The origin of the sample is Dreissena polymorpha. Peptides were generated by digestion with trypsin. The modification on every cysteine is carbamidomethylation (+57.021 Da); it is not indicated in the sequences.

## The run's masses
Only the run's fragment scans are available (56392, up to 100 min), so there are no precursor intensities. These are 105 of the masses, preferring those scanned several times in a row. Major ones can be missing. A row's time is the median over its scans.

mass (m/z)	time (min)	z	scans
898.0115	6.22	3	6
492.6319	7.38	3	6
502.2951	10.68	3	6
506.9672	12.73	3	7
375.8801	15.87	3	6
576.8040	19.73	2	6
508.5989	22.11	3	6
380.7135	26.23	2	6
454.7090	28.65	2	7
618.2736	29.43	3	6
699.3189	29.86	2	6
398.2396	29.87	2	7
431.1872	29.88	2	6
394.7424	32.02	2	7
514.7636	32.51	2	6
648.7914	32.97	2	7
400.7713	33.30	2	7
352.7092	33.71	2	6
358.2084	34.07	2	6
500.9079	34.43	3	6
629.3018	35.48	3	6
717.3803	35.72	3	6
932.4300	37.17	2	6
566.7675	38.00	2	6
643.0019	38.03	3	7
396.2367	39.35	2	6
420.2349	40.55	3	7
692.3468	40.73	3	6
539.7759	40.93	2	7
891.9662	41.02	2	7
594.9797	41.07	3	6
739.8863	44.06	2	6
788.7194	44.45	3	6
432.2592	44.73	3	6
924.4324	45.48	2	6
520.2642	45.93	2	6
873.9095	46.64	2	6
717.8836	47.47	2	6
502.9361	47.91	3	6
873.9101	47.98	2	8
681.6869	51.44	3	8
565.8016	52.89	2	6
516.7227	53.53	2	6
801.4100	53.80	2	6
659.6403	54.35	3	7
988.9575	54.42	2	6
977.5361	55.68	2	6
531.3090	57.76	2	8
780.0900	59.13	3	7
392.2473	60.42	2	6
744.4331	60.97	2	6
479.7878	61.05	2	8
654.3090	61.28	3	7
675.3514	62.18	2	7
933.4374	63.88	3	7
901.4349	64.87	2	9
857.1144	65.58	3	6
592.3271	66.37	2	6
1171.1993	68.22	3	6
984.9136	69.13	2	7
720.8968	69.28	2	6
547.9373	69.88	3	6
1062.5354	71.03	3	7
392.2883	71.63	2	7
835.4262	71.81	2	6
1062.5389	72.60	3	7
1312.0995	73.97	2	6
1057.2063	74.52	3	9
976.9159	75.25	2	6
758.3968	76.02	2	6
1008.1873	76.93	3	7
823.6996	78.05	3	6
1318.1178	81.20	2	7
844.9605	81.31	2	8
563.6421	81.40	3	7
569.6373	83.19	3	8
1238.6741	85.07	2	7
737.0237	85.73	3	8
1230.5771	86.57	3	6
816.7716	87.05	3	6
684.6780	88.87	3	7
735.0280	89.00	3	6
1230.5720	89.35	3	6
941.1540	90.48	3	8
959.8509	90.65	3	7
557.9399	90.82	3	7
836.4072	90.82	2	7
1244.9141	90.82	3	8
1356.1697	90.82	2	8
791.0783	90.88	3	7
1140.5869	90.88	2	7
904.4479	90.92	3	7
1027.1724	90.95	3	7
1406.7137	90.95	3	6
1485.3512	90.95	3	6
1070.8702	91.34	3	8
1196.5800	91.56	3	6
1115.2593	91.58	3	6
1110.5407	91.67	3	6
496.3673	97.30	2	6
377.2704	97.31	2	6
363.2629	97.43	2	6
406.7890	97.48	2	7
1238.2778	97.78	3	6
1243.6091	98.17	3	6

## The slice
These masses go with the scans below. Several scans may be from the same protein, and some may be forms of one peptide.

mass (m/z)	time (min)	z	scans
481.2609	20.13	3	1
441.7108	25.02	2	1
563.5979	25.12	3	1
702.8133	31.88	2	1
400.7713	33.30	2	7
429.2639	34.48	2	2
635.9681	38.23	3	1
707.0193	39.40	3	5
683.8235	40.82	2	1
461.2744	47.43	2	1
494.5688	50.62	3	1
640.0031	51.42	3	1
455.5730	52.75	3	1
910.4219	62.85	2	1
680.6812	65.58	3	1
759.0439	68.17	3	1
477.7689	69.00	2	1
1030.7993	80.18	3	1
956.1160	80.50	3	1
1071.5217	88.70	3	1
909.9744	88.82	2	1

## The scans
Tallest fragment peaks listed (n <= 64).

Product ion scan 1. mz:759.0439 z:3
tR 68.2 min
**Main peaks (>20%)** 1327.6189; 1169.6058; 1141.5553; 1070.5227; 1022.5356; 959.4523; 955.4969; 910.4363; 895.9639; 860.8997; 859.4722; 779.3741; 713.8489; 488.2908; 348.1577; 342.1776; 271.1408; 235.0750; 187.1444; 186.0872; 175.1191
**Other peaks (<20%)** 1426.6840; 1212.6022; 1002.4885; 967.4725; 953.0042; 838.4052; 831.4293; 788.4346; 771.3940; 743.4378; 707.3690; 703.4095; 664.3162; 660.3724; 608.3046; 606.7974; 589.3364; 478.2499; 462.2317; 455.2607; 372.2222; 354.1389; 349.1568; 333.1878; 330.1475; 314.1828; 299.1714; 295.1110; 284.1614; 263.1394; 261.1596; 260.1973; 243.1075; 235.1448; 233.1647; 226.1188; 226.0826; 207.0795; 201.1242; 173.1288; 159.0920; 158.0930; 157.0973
Peptide call: GVNAIVYMVDAADHDKIEASR selected as M+1
ID confidence: 0.99
Ions assigned: y(1)+ 175.1191, y(3)+ 333.1878, y(4)+ 462.2317, y(6)+ 703.4095, y(8)+ 955.4969, y(8)++ 478.2499, y(9)+ 1070.5227, y(10)+ 1141.5553, y(11)+ 1212.6022, y(11)++ 606.7974, y(12)+ 1327.6189, y(12)++ 664.3162, y(13)+ 1426.6840, y(13)++ 713.8489, y(14)++ 779.3741, y(15)++ 860.8997, y(16)++ 910.4363, y(18)++ 1002.4885, b(2)+ 157.0973, b(3)+ 271.1408, b(4)+ 342.1776, b(5)+ 455.2607, y(1)-NH3+ 158.0930, a(4)+ 314.1828, int NAI 299.1714

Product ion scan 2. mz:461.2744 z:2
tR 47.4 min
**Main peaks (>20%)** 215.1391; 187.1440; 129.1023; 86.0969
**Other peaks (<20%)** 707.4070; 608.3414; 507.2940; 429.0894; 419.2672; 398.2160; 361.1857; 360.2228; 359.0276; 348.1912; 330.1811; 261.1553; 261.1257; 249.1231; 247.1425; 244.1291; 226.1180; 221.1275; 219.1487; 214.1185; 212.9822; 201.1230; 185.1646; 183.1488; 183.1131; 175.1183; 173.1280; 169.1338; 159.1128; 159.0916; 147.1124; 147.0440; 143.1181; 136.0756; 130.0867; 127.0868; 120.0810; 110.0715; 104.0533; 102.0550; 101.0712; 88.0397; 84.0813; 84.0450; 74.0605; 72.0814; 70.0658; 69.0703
Peptide call: TLVTFVNK
ID confidence: 0.99
Ions assigned: y(1)+ 147.1124, y(2)+ 261.1553, y(3)+ 360.2228, y(4)+ 507.2940, y(5)+ 608.3414, y(6)+ 707.4070, b(2)+ 215.1391, y(1)-H2O+ 129.1023, y(1)-NH3+ 130.0867, y(2)-NH3+ 244.1291, a(1)+ 74.0605, a(2)+ 187.1440, int VT-CO 173.1280, int VT-H2O 183.1131, int VT 201.1230, int VN 214.1185, int FV-CO 219.1487, int TF-CO 221.1275, int FV 247.1425, int TF 249.1231, int VTF-H2O 330.1811, int VTF 348.1912, int FVN 361.1857, V immonium 72.0814, K-NH3 immonium 84.0813, L/I immonium 86.0969, F immonium 120.0810

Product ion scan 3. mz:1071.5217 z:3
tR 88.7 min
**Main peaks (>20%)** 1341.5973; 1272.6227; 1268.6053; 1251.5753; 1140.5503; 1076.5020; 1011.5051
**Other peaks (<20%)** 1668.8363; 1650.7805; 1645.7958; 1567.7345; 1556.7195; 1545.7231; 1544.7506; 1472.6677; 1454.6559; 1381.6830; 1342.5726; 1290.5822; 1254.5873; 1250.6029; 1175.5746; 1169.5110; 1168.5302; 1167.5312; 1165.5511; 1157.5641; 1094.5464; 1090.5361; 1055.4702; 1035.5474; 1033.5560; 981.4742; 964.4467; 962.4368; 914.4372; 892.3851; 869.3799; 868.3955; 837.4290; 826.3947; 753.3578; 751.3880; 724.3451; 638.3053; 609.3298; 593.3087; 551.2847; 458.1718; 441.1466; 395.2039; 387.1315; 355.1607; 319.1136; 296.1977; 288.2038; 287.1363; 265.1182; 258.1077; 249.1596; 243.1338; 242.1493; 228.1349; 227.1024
Peptide call: TANLYDFHYTDLITYLQEPYLGWGYR
ID confidence: 0.99
Ions assigned: y(3)+ 395.2039, y(5)+ 638.3053, y(6)+ 751.3880, y(8)+ 1011.5051, y(9)+ 1140.5503, y(10)+ 1268.6053, y(11)+ 1381.6830, y(12)+ 1544.7506, y(13)+ 1645.7958, b(3)+ 287.1363, b(8)+ 962.4368, b(12)+ 1454.6559, b(13)+ 1567.7345, y(10)-H2O+ 1250.6029, y(10)-NH3+ 1251.5753, b(14)-H2O+ 1650.7805, b(14)-NH3++ 826.3947, int EP 227.1024, int NL 228.1349, int LQ 242.1493, int QE 258.1077, int YT 265.1182, int QEP 355.1607
Probable co-eluting peptide: SLDPEQMSCILDAMFEQK (2+), giving y(4)+ 551.2847, y(6)+ 753.3578, y(8)+ 981.4742, y(10)+ 1254.5873

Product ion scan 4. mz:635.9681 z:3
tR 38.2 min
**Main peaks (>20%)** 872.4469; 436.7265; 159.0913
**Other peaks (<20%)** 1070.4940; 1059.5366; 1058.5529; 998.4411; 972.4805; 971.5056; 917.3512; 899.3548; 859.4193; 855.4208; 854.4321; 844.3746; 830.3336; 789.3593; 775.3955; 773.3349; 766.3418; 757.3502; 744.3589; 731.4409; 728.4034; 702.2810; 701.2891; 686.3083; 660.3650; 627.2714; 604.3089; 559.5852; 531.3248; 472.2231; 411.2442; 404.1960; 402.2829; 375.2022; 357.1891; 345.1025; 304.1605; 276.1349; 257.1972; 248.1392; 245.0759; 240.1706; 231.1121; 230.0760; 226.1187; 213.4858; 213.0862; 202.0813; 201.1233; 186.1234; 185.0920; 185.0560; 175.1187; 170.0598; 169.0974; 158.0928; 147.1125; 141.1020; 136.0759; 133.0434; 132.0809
Peptide call: QFVDNDESVPDEERVK
ID confidence: 0.99
Ions assigned: y(1)+ 147.1125, y(3)+ 402.2829, y(4)+ 531.3248, y(5)+ 660.3650, y(6)+ 775.3955, y(7)+ 872.4469, y(7)++ 436.7265, y(8)+ 971.5056, y(9)+ 1058.5529, y(13)++ 766.3418, b(2)+ 276.1349, b(3)+ 375.2022, y(7)-H2O+ 854.4321, y(7)-NH3+ 855.4208, y(13)-H2O++ 757.3502, b(3)-H2O+ 357.1891, b(4)-H2O+ 472.2231, b(6)-H2O+ 701.2891, b(6)-NH3+ 702.2810, b(7)-H2O+ 830.3336, b(8)-H2O+ 917.3512, a(2)+ 248.1392, int PD-CO 185.0920, int DN-CO 202.0813, int PD 213.0862, int DN 230.0760, int DE 245.0759, int DND 345.1025, int PDEER 627.2714

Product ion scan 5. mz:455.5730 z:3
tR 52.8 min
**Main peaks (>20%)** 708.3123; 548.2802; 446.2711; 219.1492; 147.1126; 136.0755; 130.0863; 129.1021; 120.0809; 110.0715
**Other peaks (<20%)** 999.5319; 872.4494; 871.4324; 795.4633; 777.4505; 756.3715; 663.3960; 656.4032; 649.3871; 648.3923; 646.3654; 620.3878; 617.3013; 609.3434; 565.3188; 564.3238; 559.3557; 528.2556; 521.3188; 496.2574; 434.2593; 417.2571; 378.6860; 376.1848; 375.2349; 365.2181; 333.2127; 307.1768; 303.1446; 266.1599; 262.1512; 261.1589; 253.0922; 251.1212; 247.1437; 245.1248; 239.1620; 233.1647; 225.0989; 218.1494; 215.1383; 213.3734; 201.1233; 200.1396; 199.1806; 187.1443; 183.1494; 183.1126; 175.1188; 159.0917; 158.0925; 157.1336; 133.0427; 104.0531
Peptide call: LDHKFDLMFAK
ID confidence: 0.99
Ions assigned: y(1)+ 147.1126, y(2)+ 218.1494, y(3)+ 365.2181, y(3)++ 183.1126, y(4)+ 496.2574, y(5)+ 609.3434, y(7)+ 871.4324, y(8)+ 999.5319, b(6)+ 756.3715, b(6)++ 378.6860, y(1)-H2O+ 129.1021, y(1)-NH3+ 130.0863, y(2)-H2O+ 200.1396, y(10)-H2O++ 617.3013, a(2)+ 201.1233, int FDL 376.1848, int DHKF 528.2556, M immonium 104.0531, H immonium 110.0715, F immonium 120.0809

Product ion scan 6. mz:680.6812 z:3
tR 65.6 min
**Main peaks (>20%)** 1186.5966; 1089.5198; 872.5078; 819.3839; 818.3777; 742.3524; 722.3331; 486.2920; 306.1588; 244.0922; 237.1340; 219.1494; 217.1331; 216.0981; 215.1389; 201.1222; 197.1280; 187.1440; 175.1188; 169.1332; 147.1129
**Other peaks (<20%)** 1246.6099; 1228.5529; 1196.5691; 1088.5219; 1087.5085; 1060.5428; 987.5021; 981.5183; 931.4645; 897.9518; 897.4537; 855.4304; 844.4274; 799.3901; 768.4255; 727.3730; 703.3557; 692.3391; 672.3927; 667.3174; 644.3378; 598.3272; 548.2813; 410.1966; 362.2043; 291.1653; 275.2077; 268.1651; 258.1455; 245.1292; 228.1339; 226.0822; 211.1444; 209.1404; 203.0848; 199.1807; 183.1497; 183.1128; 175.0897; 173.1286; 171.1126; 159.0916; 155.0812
Peptide call: FVPVVDHWGYIEHVASGK
ID confidence: 0.99
Ions assigned: y(1)+ 147.1129, y(3)+ 291.1653, y(4)+ 362.2043, y(6)+ 598.3272, y(7)+ 727.3730, y(10)+ 1060.5428, y(11)+ 1246.6099, y(12)++ 692.3391, y(14)++ 799.3901, y(16)++ 897.4537, a(2)+ 219.1494, W immonium 159.0916, y(16)++ isotope 897.9518
Probable co-eluting peptide: HVINYDLPSAIDEYVHR (3+), giving y(1)+ 175.1188, b(2)+ 237.1340, y(5)+ 703.3557, b(6)+ 742.3524, y(6)+ 818.3777, b(7)+ 855.4304, y(7)+ 931.4645

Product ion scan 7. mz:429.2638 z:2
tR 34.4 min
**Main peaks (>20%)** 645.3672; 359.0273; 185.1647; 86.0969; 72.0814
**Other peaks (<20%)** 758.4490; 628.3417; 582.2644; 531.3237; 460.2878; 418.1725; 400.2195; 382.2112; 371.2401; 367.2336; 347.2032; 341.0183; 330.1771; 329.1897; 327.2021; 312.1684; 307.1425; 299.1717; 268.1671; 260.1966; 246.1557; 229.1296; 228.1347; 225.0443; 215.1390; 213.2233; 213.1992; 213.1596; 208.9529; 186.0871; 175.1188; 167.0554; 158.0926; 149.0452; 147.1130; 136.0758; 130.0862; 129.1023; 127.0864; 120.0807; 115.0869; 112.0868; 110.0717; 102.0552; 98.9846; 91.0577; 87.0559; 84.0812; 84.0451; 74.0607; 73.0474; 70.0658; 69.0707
Peptide call: VINALTAR
ID confidence: 0.99
Ions assigned: y(1)+ 175.1188, y(2)+ 246.1557, y(3)+ 347.2032, y(4)+ 460.2878, y(5)+ 531.3237, y(6)+ 645.3672, y(7)+ 758.4490, b(2)+ 213.1596, b(3)+ 327.2021, y(1)-NH3+ 158.0926, y(2)-NH3+ 229.1296, y(3)-H2O+ 329.1897, y(3)-NH3+ 330.1771, y(6)-NH3+ 628.3417, a(2)+ 185.1647, int NA 186.0871, int LT 215.1390, int IN 228.1347, int INA 299.1717, int NALT 400.2195, V immonium 72.0814, T immonium 74.0607, L/I immonium 86.0969, N immonium 87.0559, R-NH3 immonium 112.0868

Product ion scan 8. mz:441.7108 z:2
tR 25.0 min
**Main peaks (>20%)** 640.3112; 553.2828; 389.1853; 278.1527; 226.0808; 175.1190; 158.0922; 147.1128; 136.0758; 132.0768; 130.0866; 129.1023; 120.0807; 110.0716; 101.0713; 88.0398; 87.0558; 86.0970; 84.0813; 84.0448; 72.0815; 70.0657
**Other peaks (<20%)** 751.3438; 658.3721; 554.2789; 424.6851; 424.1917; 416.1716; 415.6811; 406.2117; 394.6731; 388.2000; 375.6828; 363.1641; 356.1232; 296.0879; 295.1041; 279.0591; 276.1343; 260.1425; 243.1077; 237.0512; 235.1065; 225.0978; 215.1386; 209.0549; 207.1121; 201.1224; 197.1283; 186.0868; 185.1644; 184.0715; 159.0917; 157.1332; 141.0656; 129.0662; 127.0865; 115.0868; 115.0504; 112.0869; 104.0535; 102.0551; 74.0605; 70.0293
Peptide call: NQSFQMK
ID confidence: 0.99
Ions assigned: y(1)+ 147.1128, y(2)+ 278.1527, y(3)+ 406.2117, y(4)+ 553.2828, y(5)+ 640.3112, b(2)+ 243.1077, y(1)-H2O+ 129.1023, y(1)-NH3+ 130.0866, y(2)-H2O+ 260.1425, y(3)-H2O+ 388.2000, y(3)-NH3+ 389.1853, y(6)-NH3+ 751.3438, y(6)-H2O++ 375.6828, b(2)-H2O+ 225.0978, b(2)-NH3+ 226.0808, a(1)+ 87.0558, int QSF 363.1641, Q-NH3 immonium 84.0448, K-NH3 immonium 84.0813, Q immonium 101.0713, M immonium 104.0535, F immonium 120.0807

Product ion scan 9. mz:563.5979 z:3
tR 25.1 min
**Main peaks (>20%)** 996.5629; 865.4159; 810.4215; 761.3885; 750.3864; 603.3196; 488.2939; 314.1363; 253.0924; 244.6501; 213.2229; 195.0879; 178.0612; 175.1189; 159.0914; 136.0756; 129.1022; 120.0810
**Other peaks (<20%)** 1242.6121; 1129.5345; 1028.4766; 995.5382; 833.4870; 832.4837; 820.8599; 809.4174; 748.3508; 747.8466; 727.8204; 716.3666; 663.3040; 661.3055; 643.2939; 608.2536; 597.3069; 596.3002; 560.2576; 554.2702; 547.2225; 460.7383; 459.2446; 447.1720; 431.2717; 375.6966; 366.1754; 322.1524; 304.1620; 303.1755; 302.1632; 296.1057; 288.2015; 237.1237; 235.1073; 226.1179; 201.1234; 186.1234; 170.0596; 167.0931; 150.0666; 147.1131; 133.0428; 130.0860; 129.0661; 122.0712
Peptide call: GHHDITYDFDGKQR
ID confidence: 0.99
Ions assigned: y(1)+ 175.1189, y(2)+ 303.1755, y(3)+ 431.2717, y(4)+ 488.2939, y(4)++ 244.6501, y(5)+ 603.3196, y(5)++ 302.1632, y(6)+ 750.3864, y(6)++ 375.6966, y(7)+ 865.4159, y(8)+ 1028.4766, y(9)+ 1129.5345, y(10)+ 1242.6121, y(12)++ 747.8466, b(2)+ 195.0879, b(4)+ 447.1720, b(5)+ 560.2576, b(6)+ 661.3055, b(3)-H2O+ 314.1363, b(6)-H2O+ 643.2939, b(6)-H2O++ 322.1524, a(2)+ 167.0931, int GK 186.1234, int HD 253.0924, int HDI 366.1754, F immonium 120.0810, Y immonium 136.0756, y(12)++ isotope 748.3508

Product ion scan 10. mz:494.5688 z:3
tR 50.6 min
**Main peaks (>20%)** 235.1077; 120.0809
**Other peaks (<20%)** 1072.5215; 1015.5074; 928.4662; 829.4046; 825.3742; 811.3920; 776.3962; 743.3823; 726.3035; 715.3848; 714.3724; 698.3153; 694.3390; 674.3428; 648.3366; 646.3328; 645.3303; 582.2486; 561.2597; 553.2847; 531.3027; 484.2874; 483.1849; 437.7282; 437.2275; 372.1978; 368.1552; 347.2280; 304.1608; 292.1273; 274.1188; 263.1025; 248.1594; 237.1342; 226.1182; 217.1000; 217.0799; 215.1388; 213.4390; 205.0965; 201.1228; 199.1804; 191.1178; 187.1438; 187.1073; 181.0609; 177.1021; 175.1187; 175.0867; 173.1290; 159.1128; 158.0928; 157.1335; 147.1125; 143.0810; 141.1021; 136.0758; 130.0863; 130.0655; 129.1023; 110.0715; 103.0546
Peptide call: FDFGSVDTEHVTK
ID confidence: 0.99
Ions assigned: y(1)+ 147.1125, y(2)+ 248.1594, y(3)+ 347.2280, y(4)+ 484.2874, y(6)+ 714.3724, y(7)+ 829.4046, y(8)+ 928.4662, y(9)+ 1015.5074, y(10)+ 1072.5215, b(2)+ 263.1025, y(1)-H2O+ 129.1023, y(1)-NH3+ 130.0863, y(7)-H2O+ 811.3920, a(2)+ 235.1077, int SV-CO 159.1128, int VT-CO 173.1290, int FG-CO 177.1021, int SV 187.1073, int VT 201.1228, int FG 205.0965, int DT 217.0799, int HV 237.1342, int FGS-H2O 274.1188, int FGS 292.1273, int TEH 368.1552, int DTEH 483.1849, H immonium 110.0715, F immonium 120.0809

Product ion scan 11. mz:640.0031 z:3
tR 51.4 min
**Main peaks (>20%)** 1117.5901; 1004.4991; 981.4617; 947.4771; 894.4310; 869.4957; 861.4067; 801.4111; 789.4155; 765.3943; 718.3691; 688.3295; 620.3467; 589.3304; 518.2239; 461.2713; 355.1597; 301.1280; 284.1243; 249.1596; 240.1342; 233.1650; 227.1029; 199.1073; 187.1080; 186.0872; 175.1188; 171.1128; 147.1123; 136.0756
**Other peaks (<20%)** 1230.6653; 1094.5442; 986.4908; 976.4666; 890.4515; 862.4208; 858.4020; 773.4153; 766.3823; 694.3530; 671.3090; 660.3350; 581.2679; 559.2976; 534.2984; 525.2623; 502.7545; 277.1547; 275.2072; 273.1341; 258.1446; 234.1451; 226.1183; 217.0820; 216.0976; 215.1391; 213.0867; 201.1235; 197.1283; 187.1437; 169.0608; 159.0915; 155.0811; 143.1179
Peptide call: LGPEQYILGGTAEQGKEK
ID confidence: 0.99
Ions assigned: y(1)+ 147.1123, y(4)+ 461.2713, y(5)+ 589.3304, y(6)+ 718.3691, y(7)+ 789.4155, y(8)+ 890.4515, y(9)+ 947.4771, y(10)+ 1004.4991, y(10)++ 502.7545, y(11)+ 1117.5901, y(11)++ 559.2976, y(12)+ 1230.6653, b(2)+ 171.1128, b(5)+ 525.2623, b(6)+ 688.3295, b(7)+ 801.4111, y(2)-H2O+ 258.1446, y(10)-H2O+ 986.4908, y(17)-NH3++ 894.4310, b(6)-NH3+ 671.3090, a(2)+ 143.1179, a(6)+ 660.3350, a(7)+ 773.4153, int GP 155.0811, int QG 186.0872, int PE-CO 199.1073, int GGT 216.0976, int PE 227.1029, int YI-CO 249.1596, int YI 277.1547, int GPE 284.1243, int PEQ 355.1597, int PEQY 518.2239, Y immonium 136.0756

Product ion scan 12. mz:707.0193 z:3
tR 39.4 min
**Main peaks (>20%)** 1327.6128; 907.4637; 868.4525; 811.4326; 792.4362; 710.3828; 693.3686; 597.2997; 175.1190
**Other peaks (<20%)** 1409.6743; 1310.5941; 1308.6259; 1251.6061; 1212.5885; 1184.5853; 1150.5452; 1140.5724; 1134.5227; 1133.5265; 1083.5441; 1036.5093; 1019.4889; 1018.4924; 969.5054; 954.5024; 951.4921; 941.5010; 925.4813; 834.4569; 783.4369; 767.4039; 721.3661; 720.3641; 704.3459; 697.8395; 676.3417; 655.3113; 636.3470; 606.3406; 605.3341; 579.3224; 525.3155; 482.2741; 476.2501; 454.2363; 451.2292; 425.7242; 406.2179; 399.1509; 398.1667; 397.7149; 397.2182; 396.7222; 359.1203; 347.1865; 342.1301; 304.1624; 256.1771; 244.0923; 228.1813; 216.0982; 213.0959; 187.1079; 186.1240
Peptide call: RVPEDITGTNEDVGGKFER
ID confidence: 0.99
Ions assigned: y(1)+ 175.1190, y(2)+ 304.1624, y(3)+ 451.2292, y(4)+ 579.3224, y(5)+ 636.3470, y(6)+ 693.3686, y(6)++ 347.1865, y(7)+ 792.4362, y(7)++ 396.7222, y(8)+ 907.4637, y(8)++ 454.2363, y(9)+ 1036.5093, y(10)+ 1150.5452, y(11)+ 1251.6061, y(12)+ 1308.6259, y(13)+ 1409.6743, b(2)+ 256.1771, b(4)+ 482.2741, b(5)+ 597.2997, b(6)+ 710.3828, b(7)+ 811.4326, b(7)++ 406.2179, b(8)+ 868.4525, b(9)+ 969.5054, b(10)+ 1083.5441, b(11)+ 1212.5885, b(12)+ 1327.6128, y(6)-NH3+ 676.3417, y(9)-H2O+ 1018.4924, y(9)-NH3+ 1019.4889, y(10)-NH3+ 1133.5265, b(7)-H2O++ 397.2182, b(8)-H2O++ 425.7242, b(9)-H2O+ 951.4921, b(9)-H2O++ 476.2501, b(12)-NH3+ 1310.5941, b(12)-H2O++ 655.3113, a(2)+ 228.1813, a(7)+ 783.4369, a(9)+ 941.5010, a(11)+ 1184.5853, int GK 186.1240, int TN 216.0982, int NE 244.0923, int PED 342.1301, int NED 359.1203, y(10)-NH3+ isotope 1134.5227

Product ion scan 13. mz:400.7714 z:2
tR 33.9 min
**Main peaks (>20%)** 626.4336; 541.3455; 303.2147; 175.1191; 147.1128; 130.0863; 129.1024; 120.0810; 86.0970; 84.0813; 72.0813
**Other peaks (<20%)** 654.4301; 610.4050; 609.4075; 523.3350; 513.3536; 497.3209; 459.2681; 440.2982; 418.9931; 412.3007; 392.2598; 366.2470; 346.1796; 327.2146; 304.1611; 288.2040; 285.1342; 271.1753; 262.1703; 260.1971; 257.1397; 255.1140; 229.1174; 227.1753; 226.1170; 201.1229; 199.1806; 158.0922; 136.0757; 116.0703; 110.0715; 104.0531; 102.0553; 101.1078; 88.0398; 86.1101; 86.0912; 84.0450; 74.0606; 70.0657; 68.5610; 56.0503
Peptide call: no reliable match

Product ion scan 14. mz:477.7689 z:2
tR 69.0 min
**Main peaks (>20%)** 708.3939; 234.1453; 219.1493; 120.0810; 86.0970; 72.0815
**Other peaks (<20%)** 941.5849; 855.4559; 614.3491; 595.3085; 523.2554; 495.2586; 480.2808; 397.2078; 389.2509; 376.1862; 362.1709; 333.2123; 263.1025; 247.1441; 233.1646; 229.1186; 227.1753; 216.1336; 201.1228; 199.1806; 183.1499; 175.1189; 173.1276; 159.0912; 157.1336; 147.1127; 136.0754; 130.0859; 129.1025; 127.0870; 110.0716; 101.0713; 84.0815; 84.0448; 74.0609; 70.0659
Peptide call: VFLDFVSK
ID confidence: 0.99
Ions assigned: y(1)+ 147.1127, y(2)+ 234.1453, y(3)+ 333.2123, y(4)+ 480.2808, y(5)+ 595.3085, y(6)+ 708.3939, y(7)+ 855.4559, b(2)+ 247.1441, y(1)-H2O+ 129.1025, y(1)-NH3+ 130.0859, y(2)-H2O+ 216.1336, a(2)+ 219.1493, int LD-CO 201.1228, int LD 229.1186, int DF 263.1025, int DFV 362.1709, int FLD 376.1862, int FLDF 523.2554, V immonium 72.0815, K-NH3 immonium 84.0815, L/I immonium 86.0970, F immonium 120.0810

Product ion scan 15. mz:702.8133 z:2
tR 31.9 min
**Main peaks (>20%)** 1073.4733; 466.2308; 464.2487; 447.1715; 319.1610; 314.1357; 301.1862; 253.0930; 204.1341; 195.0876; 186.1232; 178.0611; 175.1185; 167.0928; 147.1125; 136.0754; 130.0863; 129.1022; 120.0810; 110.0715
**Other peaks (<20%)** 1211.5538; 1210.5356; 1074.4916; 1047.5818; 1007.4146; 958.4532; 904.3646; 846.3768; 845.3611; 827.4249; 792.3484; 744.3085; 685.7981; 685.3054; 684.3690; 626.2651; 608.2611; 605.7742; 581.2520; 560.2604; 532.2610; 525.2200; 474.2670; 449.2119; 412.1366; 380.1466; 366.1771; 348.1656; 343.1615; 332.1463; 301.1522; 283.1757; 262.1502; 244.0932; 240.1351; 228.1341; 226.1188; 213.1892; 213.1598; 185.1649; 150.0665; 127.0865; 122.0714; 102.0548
Against scan 9, the neutral mass is about 284.16 Da lighter. Shared peaks include that scan's b(2)+, b(4)+ and b(5)+. Moved by the same mass: that scan's y(3)+ to 147.1125 (y(1)+ here), y(4)+ to 204.1341 (y(2)+ here), y(5)+ to 319.1610 (y(3)+ here), y(6)+ to 466.2308 (y(4)+ here), y(7)+ to 581.2520 (y(5)+ here).
Peptide call: GHHDITYDFDGK
ID confidence: 0.99
Ions assigned: y(1)+ 147.1125, y(2)+ 204.1341, y(3)+ 319.1610, y(4)+ 466.2308, y(5)+ 581.2520, y(6)+ 744.3085, y(7)+ 845.3611, y(8)+ 958.4532, y(9)+ 1073.4733, y(10)+ 1210.5356, y(10)++ 605.7742, b(2)+ 195.0876, b(3)+ 332.1463, b(4)+ 447.1715, b(5)+ 560.2604, y(1)-H2O+ 129.1022, y(1)-NH3+ 130.0863, y(2)-H2O+ 186.1232, y(3)-H2O+ 301.1522, y(4)-NH3+ 449.2119, b(3)-H2O+ 314.1357, a(2)+ 167.0928, a(5)+ 532.2610, int HD 253.0930, int HDI 366.1771, int TYD 380.1466, H immonium 110.0715, F immonium 120.0810, Y immonium 136.0754

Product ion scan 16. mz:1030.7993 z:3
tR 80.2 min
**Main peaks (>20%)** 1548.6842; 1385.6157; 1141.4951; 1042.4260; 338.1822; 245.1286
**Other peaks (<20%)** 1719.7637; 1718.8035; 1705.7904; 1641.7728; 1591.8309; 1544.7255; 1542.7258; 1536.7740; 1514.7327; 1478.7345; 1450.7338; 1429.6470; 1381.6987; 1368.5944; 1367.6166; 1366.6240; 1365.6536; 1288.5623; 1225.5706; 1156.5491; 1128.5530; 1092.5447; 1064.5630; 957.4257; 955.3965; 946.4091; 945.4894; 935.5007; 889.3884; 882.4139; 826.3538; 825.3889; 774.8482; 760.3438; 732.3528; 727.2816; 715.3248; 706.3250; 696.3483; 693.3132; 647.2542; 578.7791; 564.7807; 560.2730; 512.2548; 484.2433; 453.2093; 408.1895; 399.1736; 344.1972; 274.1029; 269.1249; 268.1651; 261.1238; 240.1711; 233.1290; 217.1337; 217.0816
Peptide call: TM[Oxidation]HGGFLEGPISEGIYPFVSEVNCDYR
ID confidence: 0.99
Ions assigned: y(2)+ 338.1822, y(3)+ 453.2093, y(5)+ 727.2816, y(6)+ 826.3538, y(7)+ 955.3965, y(8)+ 1042.4260, y(9)+ 1141.4951, y(10)+ 1288.5623, y(11)+ 1385.6157, y(11)++ 693.3132, y(12)+ 1548.6842, y(12)++ 774.8482, y(14)+ 1718.8035, b(6)+ 647.2542, b(7)+ 760.3438, b(8)+ 889.3884, b(9)+ 946.4091, b(11)+ 1156.5491, b(11)++ 578.7791, b(14)+ 1429.6470, b(14)++ 715.3248, b(15)+ 1542.7258, b(16)+ 1705.7904, y(11)-H2O+ 1367.6166, y(11)-NH3+ 1368.5944, b(7)-CH4SO+ 696.3483, b(8)-CH4SO+ 825.3889, b(9)-CH4SO+ 882.4139, b(11)-CH4SO+ 1092.5447, b(12)-H2O+ 1225.5706, b(14)-CH4SO+ 1365.6536, b(14)-H2O++ 706.3250, b(15)-CH4SO+ 1478.7345, a(7)+ 732.3528, a(11)+ 1128.5530, a(15)+ 1514.7327, int SE 217.0816, int PF-CO 217.1337, int YP-CO 233.1290, int PF 245.1286, int YP 261.1238, int GPI 268.1651, int SEG 274.1029, int PFV 344.1972, int YPF 408.1895, int PISEG 484.2433, int PFVSE 560.2730

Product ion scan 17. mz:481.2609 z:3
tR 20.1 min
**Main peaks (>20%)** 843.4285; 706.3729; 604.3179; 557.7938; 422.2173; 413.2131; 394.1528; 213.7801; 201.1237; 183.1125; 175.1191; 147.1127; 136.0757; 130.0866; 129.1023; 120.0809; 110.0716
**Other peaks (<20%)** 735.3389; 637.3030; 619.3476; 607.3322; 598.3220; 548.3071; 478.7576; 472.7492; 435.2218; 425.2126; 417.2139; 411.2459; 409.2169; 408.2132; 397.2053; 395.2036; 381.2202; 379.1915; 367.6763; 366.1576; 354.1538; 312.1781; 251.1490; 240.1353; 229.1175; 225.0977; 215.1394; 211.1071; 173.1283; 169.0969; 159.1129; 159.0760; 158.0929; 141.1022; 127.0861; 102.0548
Peptide call: EVVSALHSAHVHR
ID confidence: 0.99
Ions assigned: y(1)+ 175.1191, y(2)+ 312.1781, y(3)+ 411.2459, y(4)+ 548.3071, y(5)+ 619.3476, y(6)+ 706.3729, y(7)+ 843.4285, y(7)++ 422.2173, y(8)++ 478.7576, y(10)++ 557.7938, y(11)++ 607.3322, b(2)+ 229.1175, y(1)-NH3+ 158.0929, y(7)-H2O++ 413.2131, y(11)-H2O++ 598.3220, b(2)-H2O+ 211.1071, b(4)-H2O+ 397.2053, a(1)+ 102.0548, a(2)+ 201.1237, int SA 159.0760, int HS 225.0977, int LH 251.1490, int SAHV 395.2036, int SALH 409.2169, H immonium 110.0716

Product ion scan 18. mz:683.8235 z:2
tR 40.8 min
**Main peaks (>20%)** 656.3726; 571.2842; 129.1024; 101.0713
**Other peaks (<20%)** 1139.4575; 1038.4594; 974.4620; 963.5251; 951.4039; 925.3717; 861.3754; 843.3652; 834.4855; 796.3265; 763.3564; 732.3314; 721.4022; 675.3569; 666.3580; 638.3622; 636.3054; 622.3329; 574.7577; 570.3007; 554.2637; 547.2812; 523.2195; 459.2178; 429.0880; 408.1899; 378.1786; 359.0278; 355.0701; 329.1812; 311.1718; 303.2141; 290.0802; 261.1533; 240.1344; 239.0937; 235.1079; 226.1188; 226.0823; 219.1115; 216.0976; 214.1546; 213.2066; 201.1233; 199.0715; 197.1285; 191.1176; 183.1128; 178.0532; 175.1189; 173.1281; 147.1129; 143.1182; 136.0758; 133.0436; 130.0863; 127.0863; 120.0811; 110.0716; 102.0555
Peptide call: LSQLECIDM[Oxidation]NK
ID confidence: 0.99
Ions assigned: y(1)+ 147.1129, y(2)+ 261.1533, y(3)+ 408.1899, y(4)+ 523.2195, y(5)+ 636.3054, y(6)+ 796.3265, y(7)+ 925.3717, y(8)+ 1038.4594, b(2)+ 201.1233, b(3)+ 329.1812, y(1)-H2O+ 129.1024, y(1)-NH3+ 130.0863, y(4)-CH4SO+ 459.2178, y(6)-CH4SO+ 732.3314, y(7)-CH4SO+ 861.3754, y(8)-CH4SO+ 974.4620, y(9)-H2O++ 574.7577, b(2)-H2O+ 183.1128, b(3)-H2O+ 311.1718, a(2)+ 173.1281, Q immonium 101.0713, E immonium 102.0555, C(cam) immonium 133.0436

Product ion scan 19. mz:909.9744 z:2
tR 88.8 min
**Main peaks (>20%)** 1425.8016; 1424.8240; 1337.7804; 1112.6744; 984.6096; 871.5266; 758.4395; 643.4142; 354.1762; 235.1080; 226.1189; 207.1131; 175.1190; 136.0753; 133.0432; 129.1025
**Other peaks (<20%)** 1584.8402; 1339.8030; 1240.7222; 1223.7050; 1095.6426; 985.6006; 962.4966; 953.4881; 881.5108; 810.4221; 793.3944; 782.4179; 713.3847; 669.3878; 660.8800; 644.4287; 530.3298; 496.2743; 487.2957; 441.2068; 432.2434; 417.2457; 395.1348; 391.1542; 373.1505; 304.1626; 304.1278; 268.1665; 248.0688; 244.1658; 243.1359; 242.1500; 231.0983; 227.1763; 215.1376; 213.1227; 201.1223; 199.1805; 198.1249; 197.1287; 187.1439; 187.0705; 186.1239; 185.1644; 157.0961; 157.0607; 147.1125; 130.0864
Peptide call: SFCSPQQLLDLLIER
ID confidence: 0.99
Ions assigned: y(1)+ 175.1190, y(2)+ 304.1626, y(3)+ 417.2457, y(4)+ 530.3298, y(5)+ 643.4142, y(6)+ 758.4395, y(7)+ 871.5266, y(8)+ 984.6096, y(9)+ 1112.6744, y(10)+ 1240.7222, y(11)+ 1337.7804, y(11)++ 669.3878, y(12)+ 1424.8240, y(13)+ 1584.8402, b(2)+ 235.1080, b(3)+ 395.1348, y(9)-NH3+ 1095.6426, y(10)-NH3+ 1223.7050, y(11)-NH3++ 660.8800, a(2)+ 207.1131, int PQ-CO 198.1249, int LL-CO 199.1805, int IE-CO 215.1376, int PQ 226.1189, int LL 227.1763, int QL 242.1500, int IE 243.1359, int CS 248.0688, int PQQ 354.1762, int SPQQ 441.2068, C(cam) immonium 133.0432

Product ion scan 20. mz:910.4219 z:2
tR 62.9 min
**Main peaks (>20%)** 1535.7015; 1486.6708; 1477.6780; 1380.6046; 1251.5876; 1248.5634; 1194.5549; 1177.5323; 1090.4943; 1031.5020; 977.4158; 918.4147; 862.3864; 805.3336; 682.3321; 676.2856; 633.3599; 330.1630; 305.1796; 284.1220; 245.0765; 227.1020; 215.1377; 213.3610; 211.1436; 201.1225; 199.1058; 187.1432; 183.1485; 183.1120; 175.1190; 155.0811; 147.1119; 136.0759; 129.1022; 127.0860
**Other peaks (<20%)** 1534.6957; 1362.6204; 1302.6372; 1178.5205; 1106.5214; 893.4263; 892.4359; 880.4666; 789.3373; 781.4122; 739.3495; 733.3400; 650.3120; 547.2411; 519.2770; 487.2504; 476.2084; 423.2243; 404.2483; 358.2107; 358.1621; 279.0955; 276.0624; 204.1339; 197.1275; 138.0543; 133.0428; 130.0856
Peptide call: ADVGPEGYLLEENEER
ID confidence: 0.99
Ions assigned: y(1)+ 175.1190, y(4)+ 547.2411, y(5)+ 676.2856, y(6)+ 805.3336, y(7)+ 918.4147, y(8)+ 1031.5020, y(9)+ 1194.5549, y(10)+ 1251.5876, y(11)+ 1380.6046, y(12)+ 1477.6780, y(12)++ 739.3495, y(13)+ 1534.6957, b(8)+ 789.3373, y(9)-NH3+ 1177.5323, y(11)-H2O+ 1362.6204, int GPE 284.1220, int YLLE 519.2770, Y immonium 136.0759
Probable co-eluting peptide: TIDEIASIDENDESLR (2+), giving b(2)+ 215.1377, b(3)+ 330.1630, y(7)+ 862.3864, y(8)+ 977.4158, y(9)+ 1090.4943, y(11)+ 1248.5634

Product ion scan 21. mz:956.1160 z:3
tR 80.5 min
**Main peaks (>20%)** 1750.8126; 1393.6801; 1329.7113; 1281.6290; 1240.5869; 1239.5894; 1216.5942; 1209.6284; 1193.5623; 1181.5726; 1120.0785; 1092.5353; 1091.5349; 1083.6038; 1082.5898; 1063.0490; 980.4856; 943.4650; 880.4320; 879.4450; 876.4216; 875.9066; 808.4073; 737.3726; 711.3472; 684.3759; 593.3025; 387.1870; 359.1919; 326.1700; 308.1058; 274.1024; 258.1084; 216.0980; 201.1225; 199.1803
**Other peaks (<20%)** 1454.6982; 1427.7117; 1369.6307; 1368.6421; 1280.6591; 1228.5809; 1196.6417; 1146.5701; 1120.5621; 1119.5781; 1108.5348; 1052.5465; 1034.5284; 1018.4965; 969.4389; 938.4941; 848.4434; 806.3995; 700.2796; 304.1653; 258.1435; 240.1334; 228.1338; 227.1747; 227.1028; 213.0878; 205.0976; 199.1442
Peptide call: TGDLIVDSEWPEMSLSYHGDWTSLK
ID confidence: 0.90
Ions assigned: y(7)+ 806.3995, y(8)+ 943.4650, y(10)+ 1193.5623, y(12)+ 1393.6801, y(15)+ 1750.8126, y(15)++ 875.9066, y(21)++ 1240.5869, b(3)+ 274.1024, b(4)+ 387.1870, a(4)+ 359.1919

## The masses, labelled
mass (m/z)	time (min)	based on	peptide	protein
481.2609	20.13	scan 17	EVVSALHSAHVHR	Son of sevenless (A0A9D4R3Z7)
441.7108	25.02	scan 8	NQSFQMK	Vacuolar protein sorting-associated protein 35 (A0A9D4L1Z8)
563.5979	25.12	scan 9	GHHDITYDFDGKQR	Vitellogenin domain-containing protein (A0A9D4BFA6)
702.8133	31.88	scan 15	GHHDITYDFDGK	Vitellogenin domain-containing protein (A0A9D4BFA6)
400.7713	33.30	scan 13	no label	-
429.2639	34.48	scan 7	VINALTAR	Uncharacterized protein (A0A9D4MDX9)
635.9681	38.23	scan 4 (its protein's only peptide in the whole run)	QFVDNDESVPDEERVK	Replication protein A C-terminal domain-containing protein (A0A9D4HKS6) (rests on one peptide)
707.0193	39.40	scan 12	RVPEDITGTNEDVGGKFER	Calponin-homology (CH) domain-containing protein (A0A9D4HWR1)
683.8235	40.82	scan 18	LSQLECIDM[Oxidation]NK	Vacuolar protein sorting-associated protein 35 (A0A9D4L1Z8)
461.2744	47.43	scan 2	TLVTFVNK	Calponin-homology (CH) domain-containing protein (A0A9D4HWR1)
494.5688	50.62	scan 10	FDFGSVDTEHVTK	Vitellogenin domain-containing protein (A0A9D4BFA6)
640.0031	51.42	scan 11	LGPEQYILGGTAEQGKEK	Vitellogenin domain-containing protein (A0A9D3YGL5)
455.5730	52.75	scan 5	LDHKFDLMFAK	Tubulin alpha chain (A0A9D4HCW2)
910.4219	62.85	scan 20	ADVGPEGYLLEENEER	Calponin-homology (CH) domain-containing protein (A0A9D4HWR1)
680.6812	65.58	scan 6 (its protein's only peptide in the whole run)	FVPVVDHWGYIEHVASGK	Uncharacterized protein (A0A9D4QJZ5) (rests on one peptide)
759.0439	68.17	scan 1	GVNAIVYMVDAADHDKIEASR selected as M+1	Uncharacterized protein (A0A9D4GGW1)
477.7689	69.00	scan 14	VFLDFVSK	Vitellogenin domain-containing protein (A0A9D3YGL5)
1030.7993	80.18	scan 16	TM[Oxidation]HGGFLEGPISEGIYPFVSEVNCDYR	Vitellogenin domain-containing protein (A0A9D4BFA6)
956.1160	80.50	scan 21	TGDLIVDSEWPEMSLSYHGDWTSLK	Vitellogenin domain-containing protein (A0A9D4BFA6)
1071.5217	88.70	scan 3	TANLYDFHYTDLITYLQEPYLGWGYR	Vitellogenin domain-containing protein (A0A9D4BFA6)
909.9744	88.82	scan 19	SFCSPQQLLDLLIER	Son of sevenless (A0A9D4R3Z7)

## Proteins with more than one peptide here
- Scans 2, 12 and 20: 3 peptides of Calponin-homology (CH) domain-containing protein (DPMN_042204, A0A9D4HWR1). These scans cover residues 57-72, 224-242 and 262-269 of its 369 residues.
- Scans 3, 9, 10, 15, 16 and 21: 6 peptides of Vitellogenin domain-containing protein (DPMN_192633, A0A9D4BFA6). These scans cover residues 231-257, 323-335, 1128-1178 and 1299-1312 of its 1555 residues.
- Scans 8 and 18: 2 peptides of Vacuolar protein sorting-associated protein 35 (DPMN_092292, A0A9D4L1Z8). These scans cover residues 23-29 and 228-238 of its 517 residues.
- Scans 11 and 14: 2 peptides of Vitellogenin domain-containing protein (DPMN_085284, A0A9D3YGL5). These scans cover residues 75-82 and 1490-1507 of its 1638 residues.
- Scans 17 and 19: 2 peptides of Son of sevenless (DPMN_095605, A0A9D4R3Z7). These scans cover residues 633-647 and 870-882 of its 1306 residues.